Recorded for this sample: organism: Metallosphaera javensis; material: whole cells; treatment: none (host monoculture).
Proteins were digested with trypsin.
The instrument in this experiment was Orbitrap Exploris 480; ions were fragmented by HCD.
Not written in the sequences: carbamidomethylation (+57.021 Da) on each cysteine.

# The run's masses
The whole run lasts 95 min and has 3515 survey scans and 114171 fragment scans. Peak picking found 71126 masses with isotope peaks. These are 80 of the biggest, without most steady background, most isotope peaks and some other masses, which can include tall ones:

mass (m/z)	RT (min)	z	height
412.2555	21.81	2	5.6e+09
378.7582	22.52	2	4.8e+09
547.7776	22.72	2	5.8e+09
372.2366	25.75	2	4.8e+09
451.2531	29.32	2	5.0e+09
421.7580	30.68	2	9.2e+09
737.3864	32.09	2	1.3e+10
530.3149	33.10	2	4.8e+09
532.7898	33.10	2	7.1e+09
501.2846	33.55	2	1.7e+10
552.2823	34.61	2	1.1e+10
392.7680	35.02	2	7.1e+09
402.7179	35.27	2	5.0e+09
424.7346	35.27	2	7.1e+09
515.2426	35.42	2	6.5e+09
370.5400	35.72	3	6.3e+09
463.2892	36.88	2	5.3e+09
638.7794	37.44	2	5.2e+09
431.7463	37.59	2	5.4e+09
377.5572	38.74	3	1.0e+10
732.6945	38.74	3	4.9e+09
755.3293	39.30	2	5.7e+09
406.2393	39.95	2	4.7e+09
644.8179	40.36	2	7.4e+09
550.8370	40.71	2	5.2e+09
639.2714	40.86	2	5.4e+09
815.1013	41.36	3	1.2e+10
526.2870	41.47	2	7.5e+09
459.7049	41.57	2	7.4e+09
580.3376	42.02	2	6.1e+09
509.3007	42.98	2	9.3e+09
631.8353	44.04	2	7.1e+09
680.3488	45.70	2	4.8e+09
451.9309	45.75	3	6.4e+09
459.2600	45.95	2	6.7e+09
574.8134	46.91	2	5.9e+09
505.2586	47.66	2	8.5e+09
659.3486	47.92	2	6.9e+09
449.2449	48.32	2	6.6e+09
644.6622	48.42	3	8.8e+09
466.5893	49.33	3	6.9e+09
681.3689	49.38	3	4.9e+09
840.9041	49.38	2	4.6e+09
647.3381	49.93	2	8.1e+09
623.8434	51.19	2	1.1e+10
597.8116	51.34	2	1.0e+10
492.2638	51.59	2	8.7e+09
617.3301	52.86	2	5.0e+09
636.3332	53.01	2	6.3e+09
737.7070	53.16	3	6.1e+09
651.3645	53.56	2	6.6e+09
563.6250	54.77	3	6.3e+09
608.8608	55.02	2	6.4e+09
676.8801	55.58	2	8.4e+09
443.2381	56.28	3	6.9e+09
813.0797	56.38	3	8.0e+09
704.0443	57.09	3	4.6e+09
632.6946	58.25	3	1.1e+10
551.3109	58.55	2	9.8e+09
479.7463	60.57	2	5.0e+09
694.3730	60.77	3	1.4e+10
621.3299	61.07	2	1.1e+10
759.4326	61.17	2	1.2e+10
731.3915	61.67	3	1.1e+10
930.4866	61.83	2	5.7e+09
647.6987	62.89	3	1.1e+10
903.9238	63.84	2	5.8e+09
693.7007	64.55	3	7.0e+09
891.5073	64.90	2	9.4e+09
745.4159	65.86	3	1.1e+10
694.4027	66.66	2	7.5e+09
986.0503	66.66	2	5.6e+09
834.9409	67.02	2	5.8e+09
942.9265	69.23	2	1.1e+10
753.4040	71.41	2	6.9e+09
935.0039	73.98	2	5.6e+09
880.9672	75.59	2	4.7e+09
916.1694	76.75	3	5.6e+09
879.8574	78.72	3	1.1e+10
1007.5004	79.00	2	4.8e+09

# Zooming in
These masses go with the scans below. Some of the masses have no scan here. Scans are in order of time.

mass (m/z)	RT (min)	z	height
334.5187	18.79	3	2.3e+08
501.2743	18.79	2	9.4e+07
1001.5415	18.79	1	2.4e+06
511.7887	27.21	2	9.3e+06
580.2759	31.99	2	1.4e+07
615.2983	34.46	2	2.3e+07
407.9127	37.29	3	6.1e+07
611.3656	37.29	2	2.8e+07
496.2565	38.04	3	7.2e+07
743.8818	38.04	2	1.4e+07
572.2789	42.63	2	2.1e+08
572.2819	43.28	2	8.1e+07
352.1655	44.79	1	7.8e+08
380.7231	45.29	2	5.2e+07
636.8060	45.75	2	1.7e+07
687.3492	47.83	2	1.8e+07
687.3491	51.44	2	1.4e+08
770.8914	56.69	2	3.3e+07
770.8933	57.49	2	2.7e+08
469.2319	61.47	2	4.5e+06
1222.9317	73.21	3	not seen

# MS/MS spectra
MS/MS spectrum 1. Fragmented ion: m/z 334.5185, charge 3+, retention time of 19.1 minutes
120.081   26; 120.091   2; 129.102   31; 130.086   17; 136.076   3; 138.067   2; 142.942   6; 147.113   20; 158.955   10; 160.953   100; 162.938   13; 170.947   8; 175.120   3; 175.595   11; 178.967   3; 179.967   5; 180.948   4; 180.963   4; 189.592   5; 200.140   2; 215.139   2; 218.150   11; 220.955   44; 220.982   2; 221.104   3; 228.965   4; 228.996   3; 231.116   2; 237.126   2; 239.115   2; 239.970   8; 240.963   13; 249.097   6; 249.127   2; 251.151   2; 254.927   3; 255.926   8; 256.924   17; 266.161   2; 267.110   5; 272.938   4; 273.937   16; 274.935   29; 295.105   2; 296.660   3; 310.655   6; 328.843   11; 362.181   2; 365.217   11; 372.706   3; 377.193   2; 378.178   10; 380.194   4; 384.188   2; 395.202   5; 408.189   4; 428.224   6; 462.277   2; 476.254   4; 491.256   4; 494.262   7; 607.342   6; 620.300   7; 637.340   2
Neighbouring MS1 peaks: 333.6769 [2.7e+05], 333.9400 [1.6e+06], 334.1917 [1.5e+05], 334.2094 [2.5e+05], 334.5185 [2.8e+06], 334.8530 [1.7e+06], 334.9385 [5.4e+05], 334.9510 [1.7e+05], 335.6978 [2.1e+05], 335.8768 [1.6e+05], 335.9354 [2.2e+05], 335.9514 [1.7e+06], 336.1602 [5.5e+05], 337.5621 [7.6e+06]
Top candidate: KEHLEFAK
Match probability: 99%
Other candidates: none
Fragment ions:
Imm-F: 120.081
y1-H2O: 129.102
y1-NH3: 130.086
y1: 147.113
b3-NH3 2+: 189.592
y2-H2O: 200.140
y2: 218.150
b5-NH3 2+: 310.655
parent-NH3 3+: 328.843
internal-EHL-H2O: 362.181
y3: 365.217
y6 2+: 372.706
b3-H2O: 377.193
b3-NH3: 378.178
internal-EHL: 380.194
b6-NH3 2+: 384.188
b3: 395.202
b7 2+: 428.224
y4-H2O: 476.254
b4-NH3: 491.256
y4: 494.262
y5: 607.342
b5-NH3: 620.300
b5: 637.340

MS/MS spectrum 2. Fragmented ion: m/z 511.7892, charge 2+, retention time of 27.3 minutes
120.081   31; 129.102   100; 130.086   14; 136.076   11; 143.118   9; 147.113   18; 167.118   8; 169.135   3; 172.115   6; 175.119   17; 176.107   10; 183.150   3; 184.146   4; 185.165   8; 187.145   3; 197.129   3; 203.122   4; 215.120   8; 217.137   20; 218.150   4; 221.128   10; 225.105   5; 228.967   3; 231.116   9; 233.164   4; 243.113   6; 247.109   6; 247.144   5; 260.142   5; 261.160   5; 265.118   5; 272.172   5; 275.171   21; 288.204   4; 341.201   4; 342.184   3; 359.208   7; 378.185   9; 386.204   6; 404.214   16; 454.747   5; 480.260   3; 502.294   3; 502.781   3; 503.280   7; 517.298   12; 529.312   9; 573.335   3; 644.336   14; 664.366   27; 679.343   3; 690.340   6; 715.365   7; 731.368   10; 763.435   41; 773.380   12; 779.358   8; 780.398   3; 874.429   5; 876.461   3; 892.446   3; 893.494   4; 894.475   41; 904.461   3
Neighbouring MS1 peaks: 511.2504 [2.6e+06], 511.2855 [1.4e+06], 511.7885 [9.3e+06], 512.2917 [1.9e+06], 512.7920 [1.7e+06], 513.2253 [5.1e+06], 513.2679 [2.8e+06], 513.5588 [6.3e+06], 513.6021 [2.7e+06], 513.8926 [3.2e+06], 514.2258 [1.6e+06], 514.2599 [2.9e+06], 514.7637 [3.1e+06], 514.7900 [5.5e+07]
Top candidate: KMVFIEGAK
Match probability: 99%
Other candidates: none
Fragment ions:
Imm-F: 120.081
y1-H2O: 129.102
y1-NH3: 130.086
y1: 147.113
internal-MV-CO: 203.122
y2: 218.150
internal-MV: 231.116
internal-FI-CO: 233.164
b2-NH3: 243.113
internal-VF: 247.144
b2: 260.142
internal-FI: 261.160
y3: 275.171
b3-H2O: 341.201
b3-NH3: 342.184
b3: 359.208
internal-MVF: 378.185
y4-H2O: 386.204
y4: 404.214
parent-H2O 2+: 502.781
parent-NH3 2+: 503.280
y5: 517.298
y6: 664.366
y7: 763.435
b8: 876.461
y8: 894.475

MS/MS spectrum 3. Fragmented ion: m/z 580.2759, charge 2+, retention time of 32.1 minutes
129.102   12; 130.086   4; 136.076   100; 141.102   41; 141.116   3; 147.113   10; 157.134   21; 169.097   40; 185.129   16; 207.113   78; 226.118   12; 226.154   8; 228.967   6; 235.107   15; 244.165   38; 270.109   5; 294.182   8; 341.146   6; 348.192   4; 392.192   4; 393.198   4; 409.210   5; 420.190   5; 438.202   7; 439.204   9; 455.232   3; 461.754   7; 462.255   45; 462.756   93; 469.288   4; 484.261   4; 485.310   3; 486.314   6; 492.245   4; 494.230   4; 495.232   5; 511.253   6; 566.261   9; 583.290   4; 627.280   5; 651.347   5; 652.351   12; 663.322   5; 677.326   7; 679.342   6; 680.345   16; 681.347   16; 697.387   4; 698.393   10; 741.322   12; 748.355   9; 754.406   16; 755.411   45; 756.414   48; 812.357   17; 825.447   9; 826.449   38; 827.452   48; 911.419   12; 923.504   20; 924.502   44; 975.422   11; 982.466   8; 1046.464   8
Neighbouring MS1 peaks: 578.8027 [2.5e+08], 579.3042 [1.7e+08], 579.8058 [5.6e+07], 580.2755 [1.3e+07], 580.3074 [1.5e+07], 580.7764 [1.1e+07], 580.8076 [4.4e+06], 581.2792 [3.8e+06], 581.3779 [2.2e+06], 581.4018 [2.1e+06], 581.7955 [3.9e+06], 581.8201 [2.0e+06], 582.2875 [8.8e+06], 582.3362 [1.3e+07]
Top candidate: IAYANAM(ox)DFK
Match probability: 99%
Other candidates: none
Fragment ions:
y1-H2O: 129.102
y1-NH3: 130.086
Imm-Y: 136.076
y1: 147.113
a2: 157.134
b2: 185.129
y2: 294.182
b3: 348.192
y3: 409.210
internal-AYAN: 420.190
y4-CH4SO: 492.245
y5: 627.280
y6-CH4SO: 677.326
y6: 741.322
y7: 812.357
y8-CH4SO: 911.419
y8: 975.422
y9-CH4SO: 982.466
y9: 1046.464
Probably co-isolated: AYPAGPDQLPK (2+, m/z 578.80): b2 235.107, y2 244.165, y4 485.310, y6 697.387, y7 754.406, y8 825.447

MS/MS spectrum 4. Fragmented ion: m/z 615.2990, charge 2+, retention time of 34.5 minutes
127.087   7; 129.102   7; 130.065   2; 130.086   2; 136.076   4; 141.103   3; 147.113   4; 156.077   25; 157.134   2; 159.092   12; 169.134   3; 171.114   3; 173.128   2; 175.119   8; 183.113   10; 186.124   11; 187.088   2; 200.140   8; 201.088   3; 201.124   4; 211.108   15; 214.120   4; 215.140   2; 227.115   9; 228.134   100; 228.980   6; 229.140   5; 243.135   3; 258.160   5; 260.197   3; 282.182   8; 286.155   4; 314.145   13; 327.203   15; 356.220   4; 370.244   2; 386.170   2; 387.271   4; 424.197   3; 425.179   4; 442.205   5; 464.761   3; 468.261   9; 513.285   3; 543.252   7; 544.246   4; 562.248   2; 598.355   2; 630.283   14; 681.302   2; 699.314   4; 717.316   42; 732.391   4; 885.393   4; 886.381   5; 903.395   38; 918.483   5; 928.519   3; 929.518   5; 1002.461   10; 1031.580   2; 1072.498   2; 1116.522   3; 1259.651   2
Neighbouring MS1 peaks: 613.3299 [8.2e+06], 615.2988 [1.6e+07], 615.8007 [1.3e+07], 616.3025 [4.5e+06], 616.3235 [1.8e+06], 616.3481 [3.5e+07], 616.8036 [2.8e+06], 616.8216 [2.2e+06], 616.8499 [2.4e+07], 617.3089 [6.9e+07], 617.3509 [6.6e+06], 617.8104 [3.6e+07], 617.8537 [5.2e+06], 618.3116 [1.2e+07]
Top candidate: LNVWSSTQSAH
Match probability: 99%
Other candidates: none
Fragment ions:
y1: 156.077
Imm-W: 159.092
internal-NV-CO: 186.124
a2: 200.140
b2-NH3: 211.108
internal-NV: 214.120
y2: 227.115
b2: 228.134
b2 M+1: 229.140
internal-VW-CO: 258.160
internal-VW: 286.155
y3: 314.145
b3: 327.203
y4-H2O: 424.197
y4-NH3: 425.179
y4: 442.205
b4: 513.285
y5: 543.252
y6: 630.283
y7: 717.316
y8-H2O: 885.393
y8: 903.395
y9: 1002.461

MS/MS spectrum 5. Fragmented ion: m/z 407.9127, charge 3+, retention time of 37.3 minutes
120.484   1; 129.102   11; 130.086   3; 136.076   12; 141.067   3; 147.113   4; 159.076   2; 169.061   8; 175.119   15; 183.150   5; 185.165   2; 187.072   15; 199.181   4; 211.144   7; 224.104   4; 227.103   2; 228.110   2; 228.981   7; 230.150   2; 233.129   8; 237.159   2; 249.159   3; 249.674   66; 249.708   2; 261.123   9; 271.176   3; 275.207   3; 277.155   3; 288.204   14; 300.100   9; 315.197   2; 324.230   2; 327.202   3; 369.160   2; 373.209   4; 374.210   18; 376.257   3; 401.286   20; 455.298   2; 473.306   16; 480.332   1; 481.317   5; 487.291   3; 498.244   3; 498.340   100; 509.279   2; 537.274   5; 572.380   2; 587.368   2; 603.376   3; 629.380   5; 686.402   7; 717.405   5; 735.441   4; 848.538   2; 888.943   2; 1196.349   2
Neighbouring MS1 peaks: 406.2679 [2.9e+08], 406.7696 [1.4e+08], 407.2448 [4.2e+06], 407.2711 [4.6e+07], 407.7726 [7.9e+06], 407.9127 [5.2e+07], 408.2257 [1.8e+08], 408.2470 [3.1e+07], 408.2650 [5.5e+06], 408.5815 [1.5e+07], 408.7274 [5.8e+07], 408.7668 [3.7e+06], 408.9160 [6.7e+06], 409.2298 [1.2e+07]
Top candidate: IPYIYVPTKK
Match probability: 99%
Other candidates: none
Fragment ions:
y1-H2O: 129.102
y1-NH3: 130.086
Imm-Y: 136.076
y1: 147.113
a2: 183.150
b2: 211.144
y4 2+: 237.159
y2: 275.207
b3: 374.210
y3: 376.257
y4-H2O: 455.298
y4: 473.306
b4: 487.291
y5: 572.380
y6: 735.441
y7: 848.538
Probably co-isolated: EGMPLIR (2+, m/z 408.23): y1 175.119, b2 187.072, y2 288.204, y3 401.286, y4 498.340, y5 629.380, y6 686.402

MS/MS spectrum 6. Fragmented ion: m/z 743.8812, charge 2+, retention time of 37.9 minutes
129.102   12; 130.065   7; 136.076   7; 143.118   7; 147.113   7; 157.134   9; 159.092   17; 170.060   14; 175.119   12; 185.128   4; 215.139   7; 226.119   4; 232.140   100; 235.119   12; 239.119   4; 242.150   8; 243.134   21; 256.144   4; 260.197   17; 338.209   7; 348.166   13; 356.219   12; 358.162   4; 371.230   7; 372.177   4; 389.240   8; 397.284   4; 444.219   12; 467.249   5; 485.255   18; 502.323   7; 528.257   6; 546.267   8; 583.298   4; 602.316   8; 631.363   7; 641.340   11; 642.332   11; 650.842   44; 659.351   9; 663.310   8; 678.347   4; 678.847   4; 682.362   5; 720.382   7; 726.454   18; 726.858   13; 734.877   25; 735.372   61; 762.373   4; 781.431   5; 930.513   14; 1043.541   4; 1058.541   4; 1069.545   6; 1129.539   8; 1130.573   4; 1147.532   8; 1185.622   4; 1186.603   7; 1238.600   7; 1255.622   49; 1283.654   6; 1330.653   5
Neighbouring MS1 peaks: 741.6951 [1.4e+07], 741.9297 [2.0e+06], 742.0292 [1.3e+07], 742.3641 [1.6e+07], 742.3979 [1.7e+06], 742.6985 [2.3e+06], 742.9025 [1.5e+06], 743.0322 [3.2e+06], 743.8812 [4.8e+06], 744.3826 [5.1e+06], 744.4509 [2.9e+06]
Top candidate: WPGANYVVRPDGR
Match probability: 90%
Other candidates: none
Fragment ions:
Imm-Y: 136.076
Imm-W: 159.092
y1: 175.119
internal-PGA: 226.119
y2: 232.140
a2: 256.144
y4: 444.219
y5-NH3: 583.298
y11 2+: 602.316
y12-NH3 2+: 642.332
y12 2+: 650.842
y6-NH3: 682.362
parent-H2O 2+: 734.877
parent-NH3 2+: 735.372
y7-NH3: 781.431
b9: 1043.541
y9-NH3: 1058.541
y11-H2O: 1185.622
y11-NH3: 1186.603
b11-NH3: 1238.600
b11: 1255.622
y12-NH3: 1283.654

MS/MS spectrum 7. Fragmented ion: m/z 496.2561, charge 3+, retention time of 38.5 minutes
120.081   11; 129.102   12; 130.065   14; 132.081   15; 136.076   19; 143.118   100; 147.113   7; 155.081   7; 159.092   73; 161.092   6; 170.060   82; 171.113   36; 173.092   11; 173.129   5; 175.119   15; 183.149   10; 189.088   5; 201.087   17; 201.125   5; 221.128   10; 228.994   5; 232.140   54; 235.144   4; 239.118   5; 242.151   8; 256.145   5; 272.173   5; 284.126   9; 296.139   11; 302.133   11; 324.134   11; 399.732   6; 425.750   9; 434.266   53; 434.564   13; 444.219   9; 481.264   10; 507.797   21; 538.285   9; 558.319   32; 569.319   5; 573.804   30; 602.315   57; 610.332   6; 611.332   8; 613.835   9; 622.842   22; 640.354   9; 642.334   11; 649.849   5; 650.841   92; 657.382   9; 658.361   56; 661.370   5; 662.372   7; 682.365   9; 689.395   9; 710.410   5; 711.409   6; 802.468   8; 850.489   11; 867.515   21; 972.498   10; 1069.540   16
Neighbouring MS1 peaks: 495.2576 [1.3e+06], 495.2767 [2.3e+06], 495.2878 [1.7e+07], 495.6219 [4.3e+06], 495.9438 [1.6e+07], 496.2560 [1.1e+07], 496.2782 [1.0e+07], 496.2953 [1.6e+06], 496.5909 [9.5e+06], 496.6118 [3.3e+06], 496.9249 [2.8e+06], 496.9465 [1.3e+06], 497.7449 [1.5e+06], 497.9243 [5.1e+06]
The same neutral mass as scan 6, in a different charge state. Recurring here: that scan's y1, y2, y4, y11 2+ and y12 2+.
Top candidate: WPGANYVVRPDGR
Match probability: 99%
Other candidates: none
Fragment ions:
Imm-Y: 136.076
Imm-W: 159.092
y1: 175.119
y2: 232.140
a2: 256.145
y7 2+: 399.732
y4: 444.219
y8 2+: 481.264
y9 2+: 538.285
y10 2+: 573.804
y11 2+: 602.315
y12-NH3 2+: 642.334
y12 2+: 650.841
y6-NH3: 682.365

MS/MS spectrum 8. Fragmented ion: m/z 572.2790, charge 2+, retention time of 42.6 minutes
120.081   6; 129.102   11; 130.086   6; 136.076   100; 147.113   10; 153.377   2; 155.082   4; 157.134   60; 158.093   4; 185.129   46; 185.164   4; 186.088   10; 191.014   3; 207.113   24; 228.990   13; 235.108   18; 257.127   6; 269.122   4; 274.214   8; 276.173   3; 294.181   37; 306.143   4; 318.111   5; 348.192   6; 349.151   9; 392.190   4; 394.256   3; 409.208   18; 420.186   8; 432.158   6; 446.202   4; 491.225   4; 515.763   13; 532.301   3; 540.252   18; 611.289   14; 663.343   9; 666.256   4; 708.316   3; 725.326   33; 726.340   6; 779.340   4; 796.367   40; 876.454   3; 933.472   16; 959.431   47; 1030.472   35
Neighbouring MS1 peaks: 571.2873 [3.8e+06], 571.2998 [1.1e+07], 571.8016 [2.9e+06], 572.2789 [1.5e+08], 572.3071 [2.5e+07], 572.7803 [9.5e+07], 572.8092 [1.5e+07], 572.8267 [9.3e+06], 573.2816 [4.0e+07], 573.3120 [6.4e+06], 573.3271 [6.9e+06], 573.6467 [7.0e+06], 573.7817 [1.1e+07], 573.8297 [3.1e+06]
Relative to scan 3, this peptide measures about 15.99 Da lighter. Recurring here: scan 3's b2, b3, y1, y2 and y3. Shifted by that mass: that scan's y5 to 611.289, y6 to 725.326, y7 to 796.367, y8 to 959.431, y9 to 1030.472.
Top candidate: IAYANAMDFK
Match probability: 99%
Other candidates: none
Fragment ions:
Imm-F: 120.081
y1-H2O: 129.102
y1-NH3: 130.086
Imm-Y: 136.076
y1: 147.113
a2: 157.134
internal-AN-CO: 158.093
b2: 185.129
internal-AN: 186.088
internal-AY-CO: 207.113
internal-AY: 235.108
internal-ANA: 257.127
y2-H2O: 276.173
y2: 294.181
y5 2+: 306.143
internal-AMD: 318.111
b3: 348.192
internal-YAN: 349.151
y3: 409.208
internal-AYAN: 420.186
internal-NAMD: 432.158
y4: 540.252
y5: 611.289
y6: 725.326
y7-NH3: 779.340
y7: 796.367
y8: 959.431
y9: 1030.472

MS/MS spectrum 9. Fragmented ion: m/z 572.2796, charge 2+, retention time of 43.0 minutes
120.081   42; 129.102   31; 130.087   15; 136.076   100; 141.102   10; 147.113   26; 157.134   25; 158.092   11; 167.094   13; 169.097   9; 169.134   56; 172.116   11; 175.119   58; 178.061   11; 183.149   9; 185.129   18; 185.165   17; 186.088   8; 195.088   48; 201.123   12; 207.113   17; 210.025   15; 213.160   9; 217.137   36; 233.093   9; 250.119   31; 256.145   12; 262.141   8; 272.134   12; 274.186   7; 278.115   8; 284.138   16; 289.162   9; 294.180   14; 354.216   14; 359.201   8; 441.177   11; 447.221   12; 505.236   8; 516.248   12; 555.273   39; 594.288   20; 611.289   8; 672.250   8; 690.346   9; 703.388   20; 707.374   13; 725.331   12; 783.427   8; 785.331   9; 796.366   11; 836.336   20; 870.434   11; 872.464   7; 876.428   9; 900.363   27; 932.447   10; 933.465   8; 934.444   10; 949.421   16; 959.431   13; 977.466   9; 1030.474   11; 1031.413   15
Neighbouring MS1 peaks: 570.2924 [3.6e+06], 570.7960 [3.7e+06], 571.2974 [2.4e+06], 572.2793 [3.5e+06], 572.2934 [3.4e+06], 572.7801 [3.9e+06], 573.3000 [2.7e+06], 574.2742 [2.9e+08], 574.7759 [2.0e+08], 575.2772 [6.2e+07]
Same precursor as scan 8 and at about the same time. Shared peaks include scan 8's b2, y1, y2, y5, y6, y7, y8 and y9.
Top candidate: IAYANAMDFK
Match probability: 99%
Other candidates: none
Fragment ions:
Imm-F: 120.081
y1-H2O: 129.102
y1-NH3: 130.087
Imm-Y: 136.076
y1: 147.113
a2: 157.134
b2: 185.129
y2: 294.180
b5-NH3: 516.248
y5: 611.289
y6: 725.331
y7: 796.366
y8: 959.431
y9: 1030.474

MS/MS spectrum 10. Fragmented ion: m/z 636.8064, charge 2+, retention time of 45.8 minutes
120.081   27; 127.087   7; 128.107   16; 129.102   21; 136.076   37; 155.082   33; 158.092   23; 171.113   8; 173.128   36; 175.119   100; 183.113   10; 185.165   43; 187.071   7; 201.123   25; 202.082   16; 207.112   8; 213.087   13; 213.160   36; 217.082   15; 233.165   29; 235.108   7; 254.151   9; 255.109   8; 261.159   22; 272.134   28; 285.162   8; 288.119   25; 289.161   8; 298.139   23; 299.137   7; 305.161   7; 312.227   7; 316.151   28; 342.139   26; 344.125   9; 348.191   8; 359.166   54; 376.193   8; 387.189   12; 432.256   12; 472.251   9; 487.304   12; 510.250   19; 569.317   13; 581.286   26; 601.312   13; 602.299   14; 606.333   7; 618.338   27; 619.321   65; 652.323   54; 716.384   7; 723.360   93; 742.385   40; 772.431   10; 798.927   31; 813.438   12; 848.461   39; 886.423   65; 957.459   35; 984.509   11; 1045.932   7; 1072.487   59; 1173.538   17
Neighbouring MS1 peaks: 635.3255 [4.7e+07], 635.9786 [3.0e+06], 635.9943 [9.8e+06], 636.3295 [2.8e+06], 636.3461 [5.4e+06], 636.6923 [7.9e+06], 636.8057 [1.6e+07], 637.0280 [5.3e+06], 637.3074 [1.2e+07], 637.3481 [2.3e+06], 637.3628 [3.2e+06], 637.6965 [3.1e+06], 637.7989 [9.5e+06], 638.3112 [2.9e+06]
Top candidate: VTDAYAAAGMFR
Match probability: 99%
Other candidates: none
Fragment ions:
Imm-F: 120.081
Imm-Y: 136.076
y1-NH3: 158.092
a2: 173.128
y1: 175.119
b2-H2O: 183.113
internal-DA: 187.071
b2: 201.123
internal-AY-CO: 207.112
internal-TD: 217.082
internal-AY: 235.108
internal-TDA: 288.119
b3-H2O: 298.139
y2-NH3: 305.161
b3: 316.151
b4: 387.189
y4: 510.250
y5: 581.286
y6: 652.323
y7: 723.360
y8: 886.423
y9: 957.459
y10: 1072.487
y11: 1173.538

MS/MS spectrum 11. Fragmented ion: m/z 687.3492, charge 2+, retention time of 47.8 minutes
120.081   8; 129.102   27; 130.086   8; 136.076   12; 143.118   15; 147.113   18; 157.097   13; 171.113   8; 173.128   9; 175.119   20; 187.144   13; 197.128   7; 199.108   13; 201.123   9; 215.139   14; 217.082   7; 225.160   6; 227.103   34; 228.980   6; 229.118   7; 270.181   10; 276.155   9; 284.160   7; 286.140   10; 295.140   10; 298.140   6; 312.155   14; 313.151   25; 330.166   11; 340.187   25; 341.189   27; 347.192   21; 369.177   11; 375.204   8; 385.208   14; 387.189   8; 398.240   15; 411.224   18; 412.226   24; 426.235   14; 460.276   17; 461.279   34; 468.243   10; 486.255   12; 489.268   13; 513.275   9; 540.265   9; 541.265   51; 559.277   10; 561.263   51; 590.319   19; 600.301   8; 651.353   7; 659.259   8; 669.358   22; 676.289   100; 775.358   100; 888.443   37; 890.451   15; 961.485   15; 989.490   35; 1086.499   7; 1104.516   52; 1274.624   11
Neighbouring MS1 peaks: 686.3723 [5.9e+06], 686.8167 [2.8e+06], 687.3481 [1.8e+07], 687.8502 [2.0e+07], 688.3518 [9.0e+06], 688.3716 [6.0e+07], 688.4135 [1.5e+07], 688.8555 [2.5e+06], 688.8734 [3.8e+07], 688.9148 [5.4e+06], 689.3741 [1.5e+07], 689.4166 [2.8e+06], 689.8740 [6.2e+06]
Top candidate: VGIDTLVDGEAER
Match probability: 99%
Other candidates: none
Fragment ions:
a2: 129.102
internal-GI-CO: 143.118
b2: 157.097
internal-GI: 171.113
y1: 175.119
internal-TL-CO: 187.144
internal-TL-H2O: 197.128
internal-ID-CO: 201.123
internal-TL: 215.139
internal-DT: 217.082
internal-ID: 229.118
b3: 270.181
internal-GID: 286.140
internal-IDT-H2O: 312.155
internal-IDT: 330.166
b4: 385.208
internal-GIDT: 387.189
b5-H2O: 468.243
b5: 486.255
y5: 561.263
y11-H2O 2+: 600.301
y6-NH3: 659.259
y6: 676.289
y7: 775.358
y8: 888.443
y9: 989.490
y10-H2O: 1086.499
y10: 1104.516
y12: 1274.624

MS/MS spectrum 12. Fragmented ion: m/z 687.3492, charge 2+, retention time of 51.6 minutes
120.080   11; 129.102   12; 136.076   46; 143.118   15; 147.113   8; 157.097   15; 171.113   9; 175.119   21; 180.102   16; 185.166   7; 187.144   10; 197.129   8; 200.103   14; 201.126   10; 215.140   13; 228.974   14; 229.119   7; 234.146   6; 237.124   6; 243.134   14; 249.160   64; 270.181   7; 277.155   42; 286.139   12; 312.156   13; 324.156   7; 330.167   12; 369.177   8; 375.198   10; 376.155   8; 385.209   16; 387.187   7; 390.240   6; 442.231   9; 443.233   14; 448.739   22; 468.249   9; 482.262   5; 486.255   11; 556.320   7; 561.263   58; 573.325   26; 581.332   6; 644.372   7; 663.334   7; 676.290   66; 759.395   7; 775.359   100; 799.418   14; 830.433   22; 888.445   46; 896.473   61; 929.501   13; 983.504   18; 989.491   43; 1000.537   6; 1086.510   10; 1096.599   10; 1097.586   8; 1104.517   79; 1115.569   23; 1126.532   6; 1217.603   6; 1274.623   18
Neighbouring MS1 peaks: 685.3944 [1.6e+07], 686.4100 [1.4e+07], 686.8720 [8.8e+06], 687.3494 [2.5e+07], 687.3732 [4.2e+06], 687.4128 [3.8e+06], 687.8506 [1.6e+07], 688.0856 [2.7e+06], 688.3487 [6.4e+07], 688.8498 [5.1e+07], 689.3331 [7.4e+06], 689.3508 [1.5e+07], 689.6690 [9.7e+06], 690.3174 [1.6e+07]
Same precursor as scan 11, but 4 min later. The peaks in common include scan 11's y1, y5, y6, y7, y8, y9, y10 and y12.
Top candidate: VGIDTLVDGEAER
Match probability: 99%
Other candidates: none
Fragment ions:
a2: 129.102
internal-GI-CO: 143.118
b2: 157.097
internal-GI: 171.113
y1: 175.119
internal-TL-CO: 187.144
internal-TL-H2O: 197.129
internal-ID-CO: 201.126
internal-TL: 215.140
internal-ID: 229.119
b3: 270.181
internal-GID: 286.139
internal-IDT-H2O: 312.156
internal-IDT: 330.167
y3: 375.198
b4: 385.209
internal-GIDT: 387.187
b5-H2O: 468.249
b5: 486.255
y5: 561.263
b6-H2O: 581.332
y6: 676.290
y7: 775.359
y8: 888.445
y9: 989.491
y10-H2O: 1086.510
y10: 1104.517
y11: 1217.603
y12: 1274.623

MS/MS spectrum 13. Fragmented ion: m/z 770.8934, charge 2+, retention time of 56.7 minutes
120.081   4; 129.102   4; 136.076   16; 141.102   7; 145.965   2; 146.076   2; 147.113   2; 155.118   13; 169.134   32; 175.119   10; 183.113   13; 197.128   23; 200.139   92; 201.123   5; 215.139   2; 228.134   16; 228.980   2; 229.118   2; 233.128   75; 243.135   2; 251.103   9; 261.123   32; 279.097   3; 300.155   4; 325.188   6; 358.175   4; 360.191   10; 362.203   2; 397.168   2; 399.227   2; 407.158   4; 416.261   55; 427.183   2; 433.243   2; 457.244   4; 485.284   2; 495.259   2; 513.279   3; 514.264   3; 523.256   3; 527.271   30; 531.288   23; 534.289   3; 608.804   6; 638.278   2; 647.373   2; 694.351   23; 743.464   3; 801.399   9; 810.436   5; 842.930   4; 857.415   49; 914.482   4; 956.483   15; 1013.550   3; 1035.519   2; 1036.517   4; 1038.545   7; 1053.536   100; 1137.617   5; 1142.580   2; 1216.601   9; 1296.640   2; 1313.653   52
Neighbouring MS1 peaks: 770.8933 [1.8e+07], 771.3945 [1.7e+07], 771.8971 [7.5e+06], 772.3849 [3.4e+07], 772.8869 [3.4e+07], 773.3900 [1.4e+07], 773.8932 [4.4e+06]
Top candidate: NIPYPVYYDGLAR
Match probability: 99%
Other candidates: none
Fragment ions:
Imm-Y: 136.076
internal-PV-CO: 169.134
y1: 175.119
internal-PV: 197.128
a2: 200.139
b2: 228.134
internal-PY-CO: 233.128
internal-YD-CO: 251.103
internal-PY: 261.123
internal-YD: 279.097
b3: 325.188
internal-PYP: 358.175
internal-YPV: 360.191
y4: 416.261
internal-PYPV: 457.244
y5-H2O: 513.279
y5-NH3: 514.264
internal-YPVY: 523.256
y9 2+: 527.271
y5: 531.288
y10 2+: 608.804
internal-PVYYD: 638.278
y6: 694.351
y7: 857.415
y8: 956.483
y9-H2O: 1035.519
y9-NH3: 1036.517
y9: 1053.536
y10: 1216.601
y11: 1313.653

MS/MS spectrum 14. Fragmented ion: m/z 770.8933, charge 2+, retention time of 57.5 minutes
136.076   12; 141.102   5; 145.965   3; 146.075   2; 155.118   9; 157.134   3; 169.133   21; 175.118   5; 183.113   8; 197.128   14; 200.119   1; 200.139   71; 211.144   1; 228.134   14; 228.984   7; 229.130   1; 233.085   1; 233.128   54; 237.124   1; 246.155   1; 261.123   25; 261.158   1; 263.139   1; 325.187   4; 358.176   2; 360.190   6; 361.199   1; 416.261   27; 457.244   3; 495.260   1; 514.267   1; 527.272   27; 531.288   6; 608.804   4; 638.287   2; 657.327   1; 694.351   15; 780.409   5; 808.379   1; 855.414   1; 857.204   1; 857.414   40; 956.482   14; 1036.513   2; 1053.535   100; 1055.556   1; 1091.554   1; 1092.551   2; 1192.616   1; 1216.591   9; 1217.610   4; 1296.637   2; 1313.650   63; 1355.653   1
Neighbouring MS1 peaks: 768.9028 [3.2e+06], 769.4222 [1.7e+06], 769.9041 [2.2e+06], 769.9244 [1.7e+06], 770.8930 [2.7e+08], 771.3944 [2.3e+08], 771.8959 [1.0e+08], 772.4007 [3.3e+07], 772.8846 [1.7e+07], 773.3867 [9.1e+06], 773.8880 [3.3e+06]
Same precursor as scan 13. Recurring here: scan 13's y6, y7, y8, y9, y9 2+, y10, y10 2+ and y11.
Top candidate: NIPYPVYYDGLAR
Match probability: 99%
Other candidates: none
Fragment ions:
Imm-Y: 136.076
internal-PV-CO: 169.133
y1: 175.118
internal-PV: 197.128
a2: 200.139
internal-IP: 211.144
b2: 228.134
y2-NH3: 229.130
internal-PY-CO: 233.128
y2: 246.155
internal-PY: 261.123
internal-VY: 263.139
b3: 325.187
internal-PYP: 358.176
internal-YPV: 360.190
y4: 416.261
internal-PYPV: 457.244
y9 2+: 527.272
y5: 531.288
y10 2+: 608.804
y11 2+: 657.327
y6: 694.351
y7: 857.414
y8: 956.482
y9-NH3: 1036.513
y9: 1053.535
y10: 1216.591
y11: 1313.650

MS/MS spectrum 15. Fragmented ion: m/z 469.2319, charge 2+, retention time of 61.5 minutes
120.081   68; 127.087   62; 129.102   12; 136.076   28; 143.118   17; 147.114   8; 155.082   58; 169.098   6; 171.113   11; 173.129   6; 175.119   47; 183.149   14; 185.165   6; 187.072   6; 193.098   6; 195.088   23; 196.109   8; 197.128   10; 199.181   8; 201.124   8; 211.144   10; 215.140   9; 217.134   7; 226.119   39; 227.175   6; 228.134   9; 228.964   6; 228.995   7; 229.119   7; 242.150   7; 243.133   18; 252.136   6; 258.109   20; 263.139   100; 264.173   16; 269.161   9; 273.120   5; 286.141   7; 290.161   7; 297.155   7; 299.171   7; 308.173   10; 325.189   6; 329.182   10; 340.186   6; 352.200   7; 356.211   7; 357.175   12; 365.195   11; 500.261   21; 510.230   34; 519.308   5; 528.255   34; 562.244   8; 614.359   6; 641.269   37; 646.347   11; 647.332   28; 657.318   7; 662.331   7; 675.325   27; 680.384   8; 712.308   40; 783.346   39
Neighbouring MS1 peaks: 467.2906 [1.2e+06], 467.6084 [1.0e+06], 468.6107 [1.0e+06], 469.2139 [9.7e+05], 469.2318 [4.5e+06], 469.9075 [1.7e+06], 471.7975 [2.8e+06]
Top candidate: HGIGYFPF
Match probability: 95%
Other candidates: none
Fragment ions:
Imm-F: 120.081
Imm-Y: 136.076
b2: 195.088
internal-GIG: 228.134
y2: 263.139
b3-H2O: 290.161
b3: 308.173
b4: 365.195
a5: 500.261
b5: 528.255
a6: 647.332
b6-H2O: 657.318
b6: 675.325

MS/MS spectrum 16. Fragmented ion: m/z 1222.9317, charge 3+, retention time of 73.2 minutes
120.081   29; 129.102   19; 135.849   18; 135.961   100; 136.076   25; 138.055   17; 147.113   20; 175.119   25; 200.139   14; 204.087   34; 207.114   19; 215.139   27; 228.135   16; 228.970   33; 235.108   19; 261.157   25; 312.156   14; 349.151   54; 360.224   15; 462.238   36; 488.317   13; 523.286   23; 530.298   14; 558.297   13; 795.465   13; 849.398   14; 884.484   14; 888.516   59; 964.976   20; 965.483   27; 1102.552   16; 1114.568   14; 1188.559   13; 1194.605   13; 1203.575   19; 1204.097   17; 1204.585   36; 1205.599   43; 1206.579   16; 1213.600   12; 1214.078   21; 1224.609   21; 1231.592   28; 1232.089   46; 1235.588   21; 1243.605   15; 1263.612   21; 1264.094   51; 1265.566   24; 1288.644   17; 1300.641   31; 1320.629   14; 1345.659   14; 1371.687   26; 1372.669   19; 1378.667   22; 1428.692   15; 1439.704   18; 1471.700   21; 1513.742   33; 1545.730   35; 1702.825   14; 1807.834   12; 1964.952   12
Top candidate: EISTDLVAVRPTITSSM(ox)SGPSFAGETETFLYVNK isolated at M+3
Match probability: 85%
Other candidates: EISTDLVAVRP(ox)TITSSMSGPSFAGETETFLYVNK isolated at M+3, probability 5%
Too few site-determining ions to place the modification firmly.
Fragment ions for the first candidate:
Imm-F: 120.081
y1-H2O: 129.102
Imm-Y: 136.076
y1: 147.113
a2: 215.139
y2: 261.157
b3-H2O: 312.156
y3: 360.224
y4: 523.286
y7: 884.484
y9: 1114.568
y10: 1243.605
y11: 1300.641
y12: 1371.687
y15: 1702.825

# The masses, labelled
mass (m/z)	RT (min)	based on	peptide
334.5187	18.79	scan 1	KEHLEFAK
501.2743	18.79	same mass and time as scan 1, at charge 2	KEHLEFAK
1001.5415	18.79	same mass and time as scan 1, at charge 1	KEHLEFAK
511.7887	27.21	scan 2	KMVFIEGAK
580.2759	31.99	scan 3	IAYANAM(ox)DFK
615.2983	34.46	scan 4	LNVWSSTQSAH
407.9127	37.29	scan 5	IPYIYVPTKK
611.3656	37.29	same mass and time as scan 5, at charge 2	IPYIYVPTKK
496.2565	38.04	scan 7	WPGANYVVRPDGR
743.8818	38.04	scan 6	WPGANYVVRPDGR
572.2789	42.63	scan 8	IAYANAMDFK
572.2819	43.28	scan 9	IAYANAMDFK
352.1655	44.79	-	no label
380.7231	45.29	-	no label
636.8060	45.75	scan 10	VTDAYAAAGMFR
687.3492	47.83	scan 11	VGIDTLVDGEAER
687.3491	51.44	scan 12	VGIDTLVDGEAER
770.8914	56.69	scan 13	NIPYPVYYDGLAR
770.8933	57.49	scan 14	NIPYPVYYDGLAR
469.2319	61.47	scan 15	HGIGYFPF
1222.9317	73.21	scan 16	EISTDLVAVRPTITSSM(ox)SGPSFAGETETFLYVNK isolated at M+3 (site uncertain)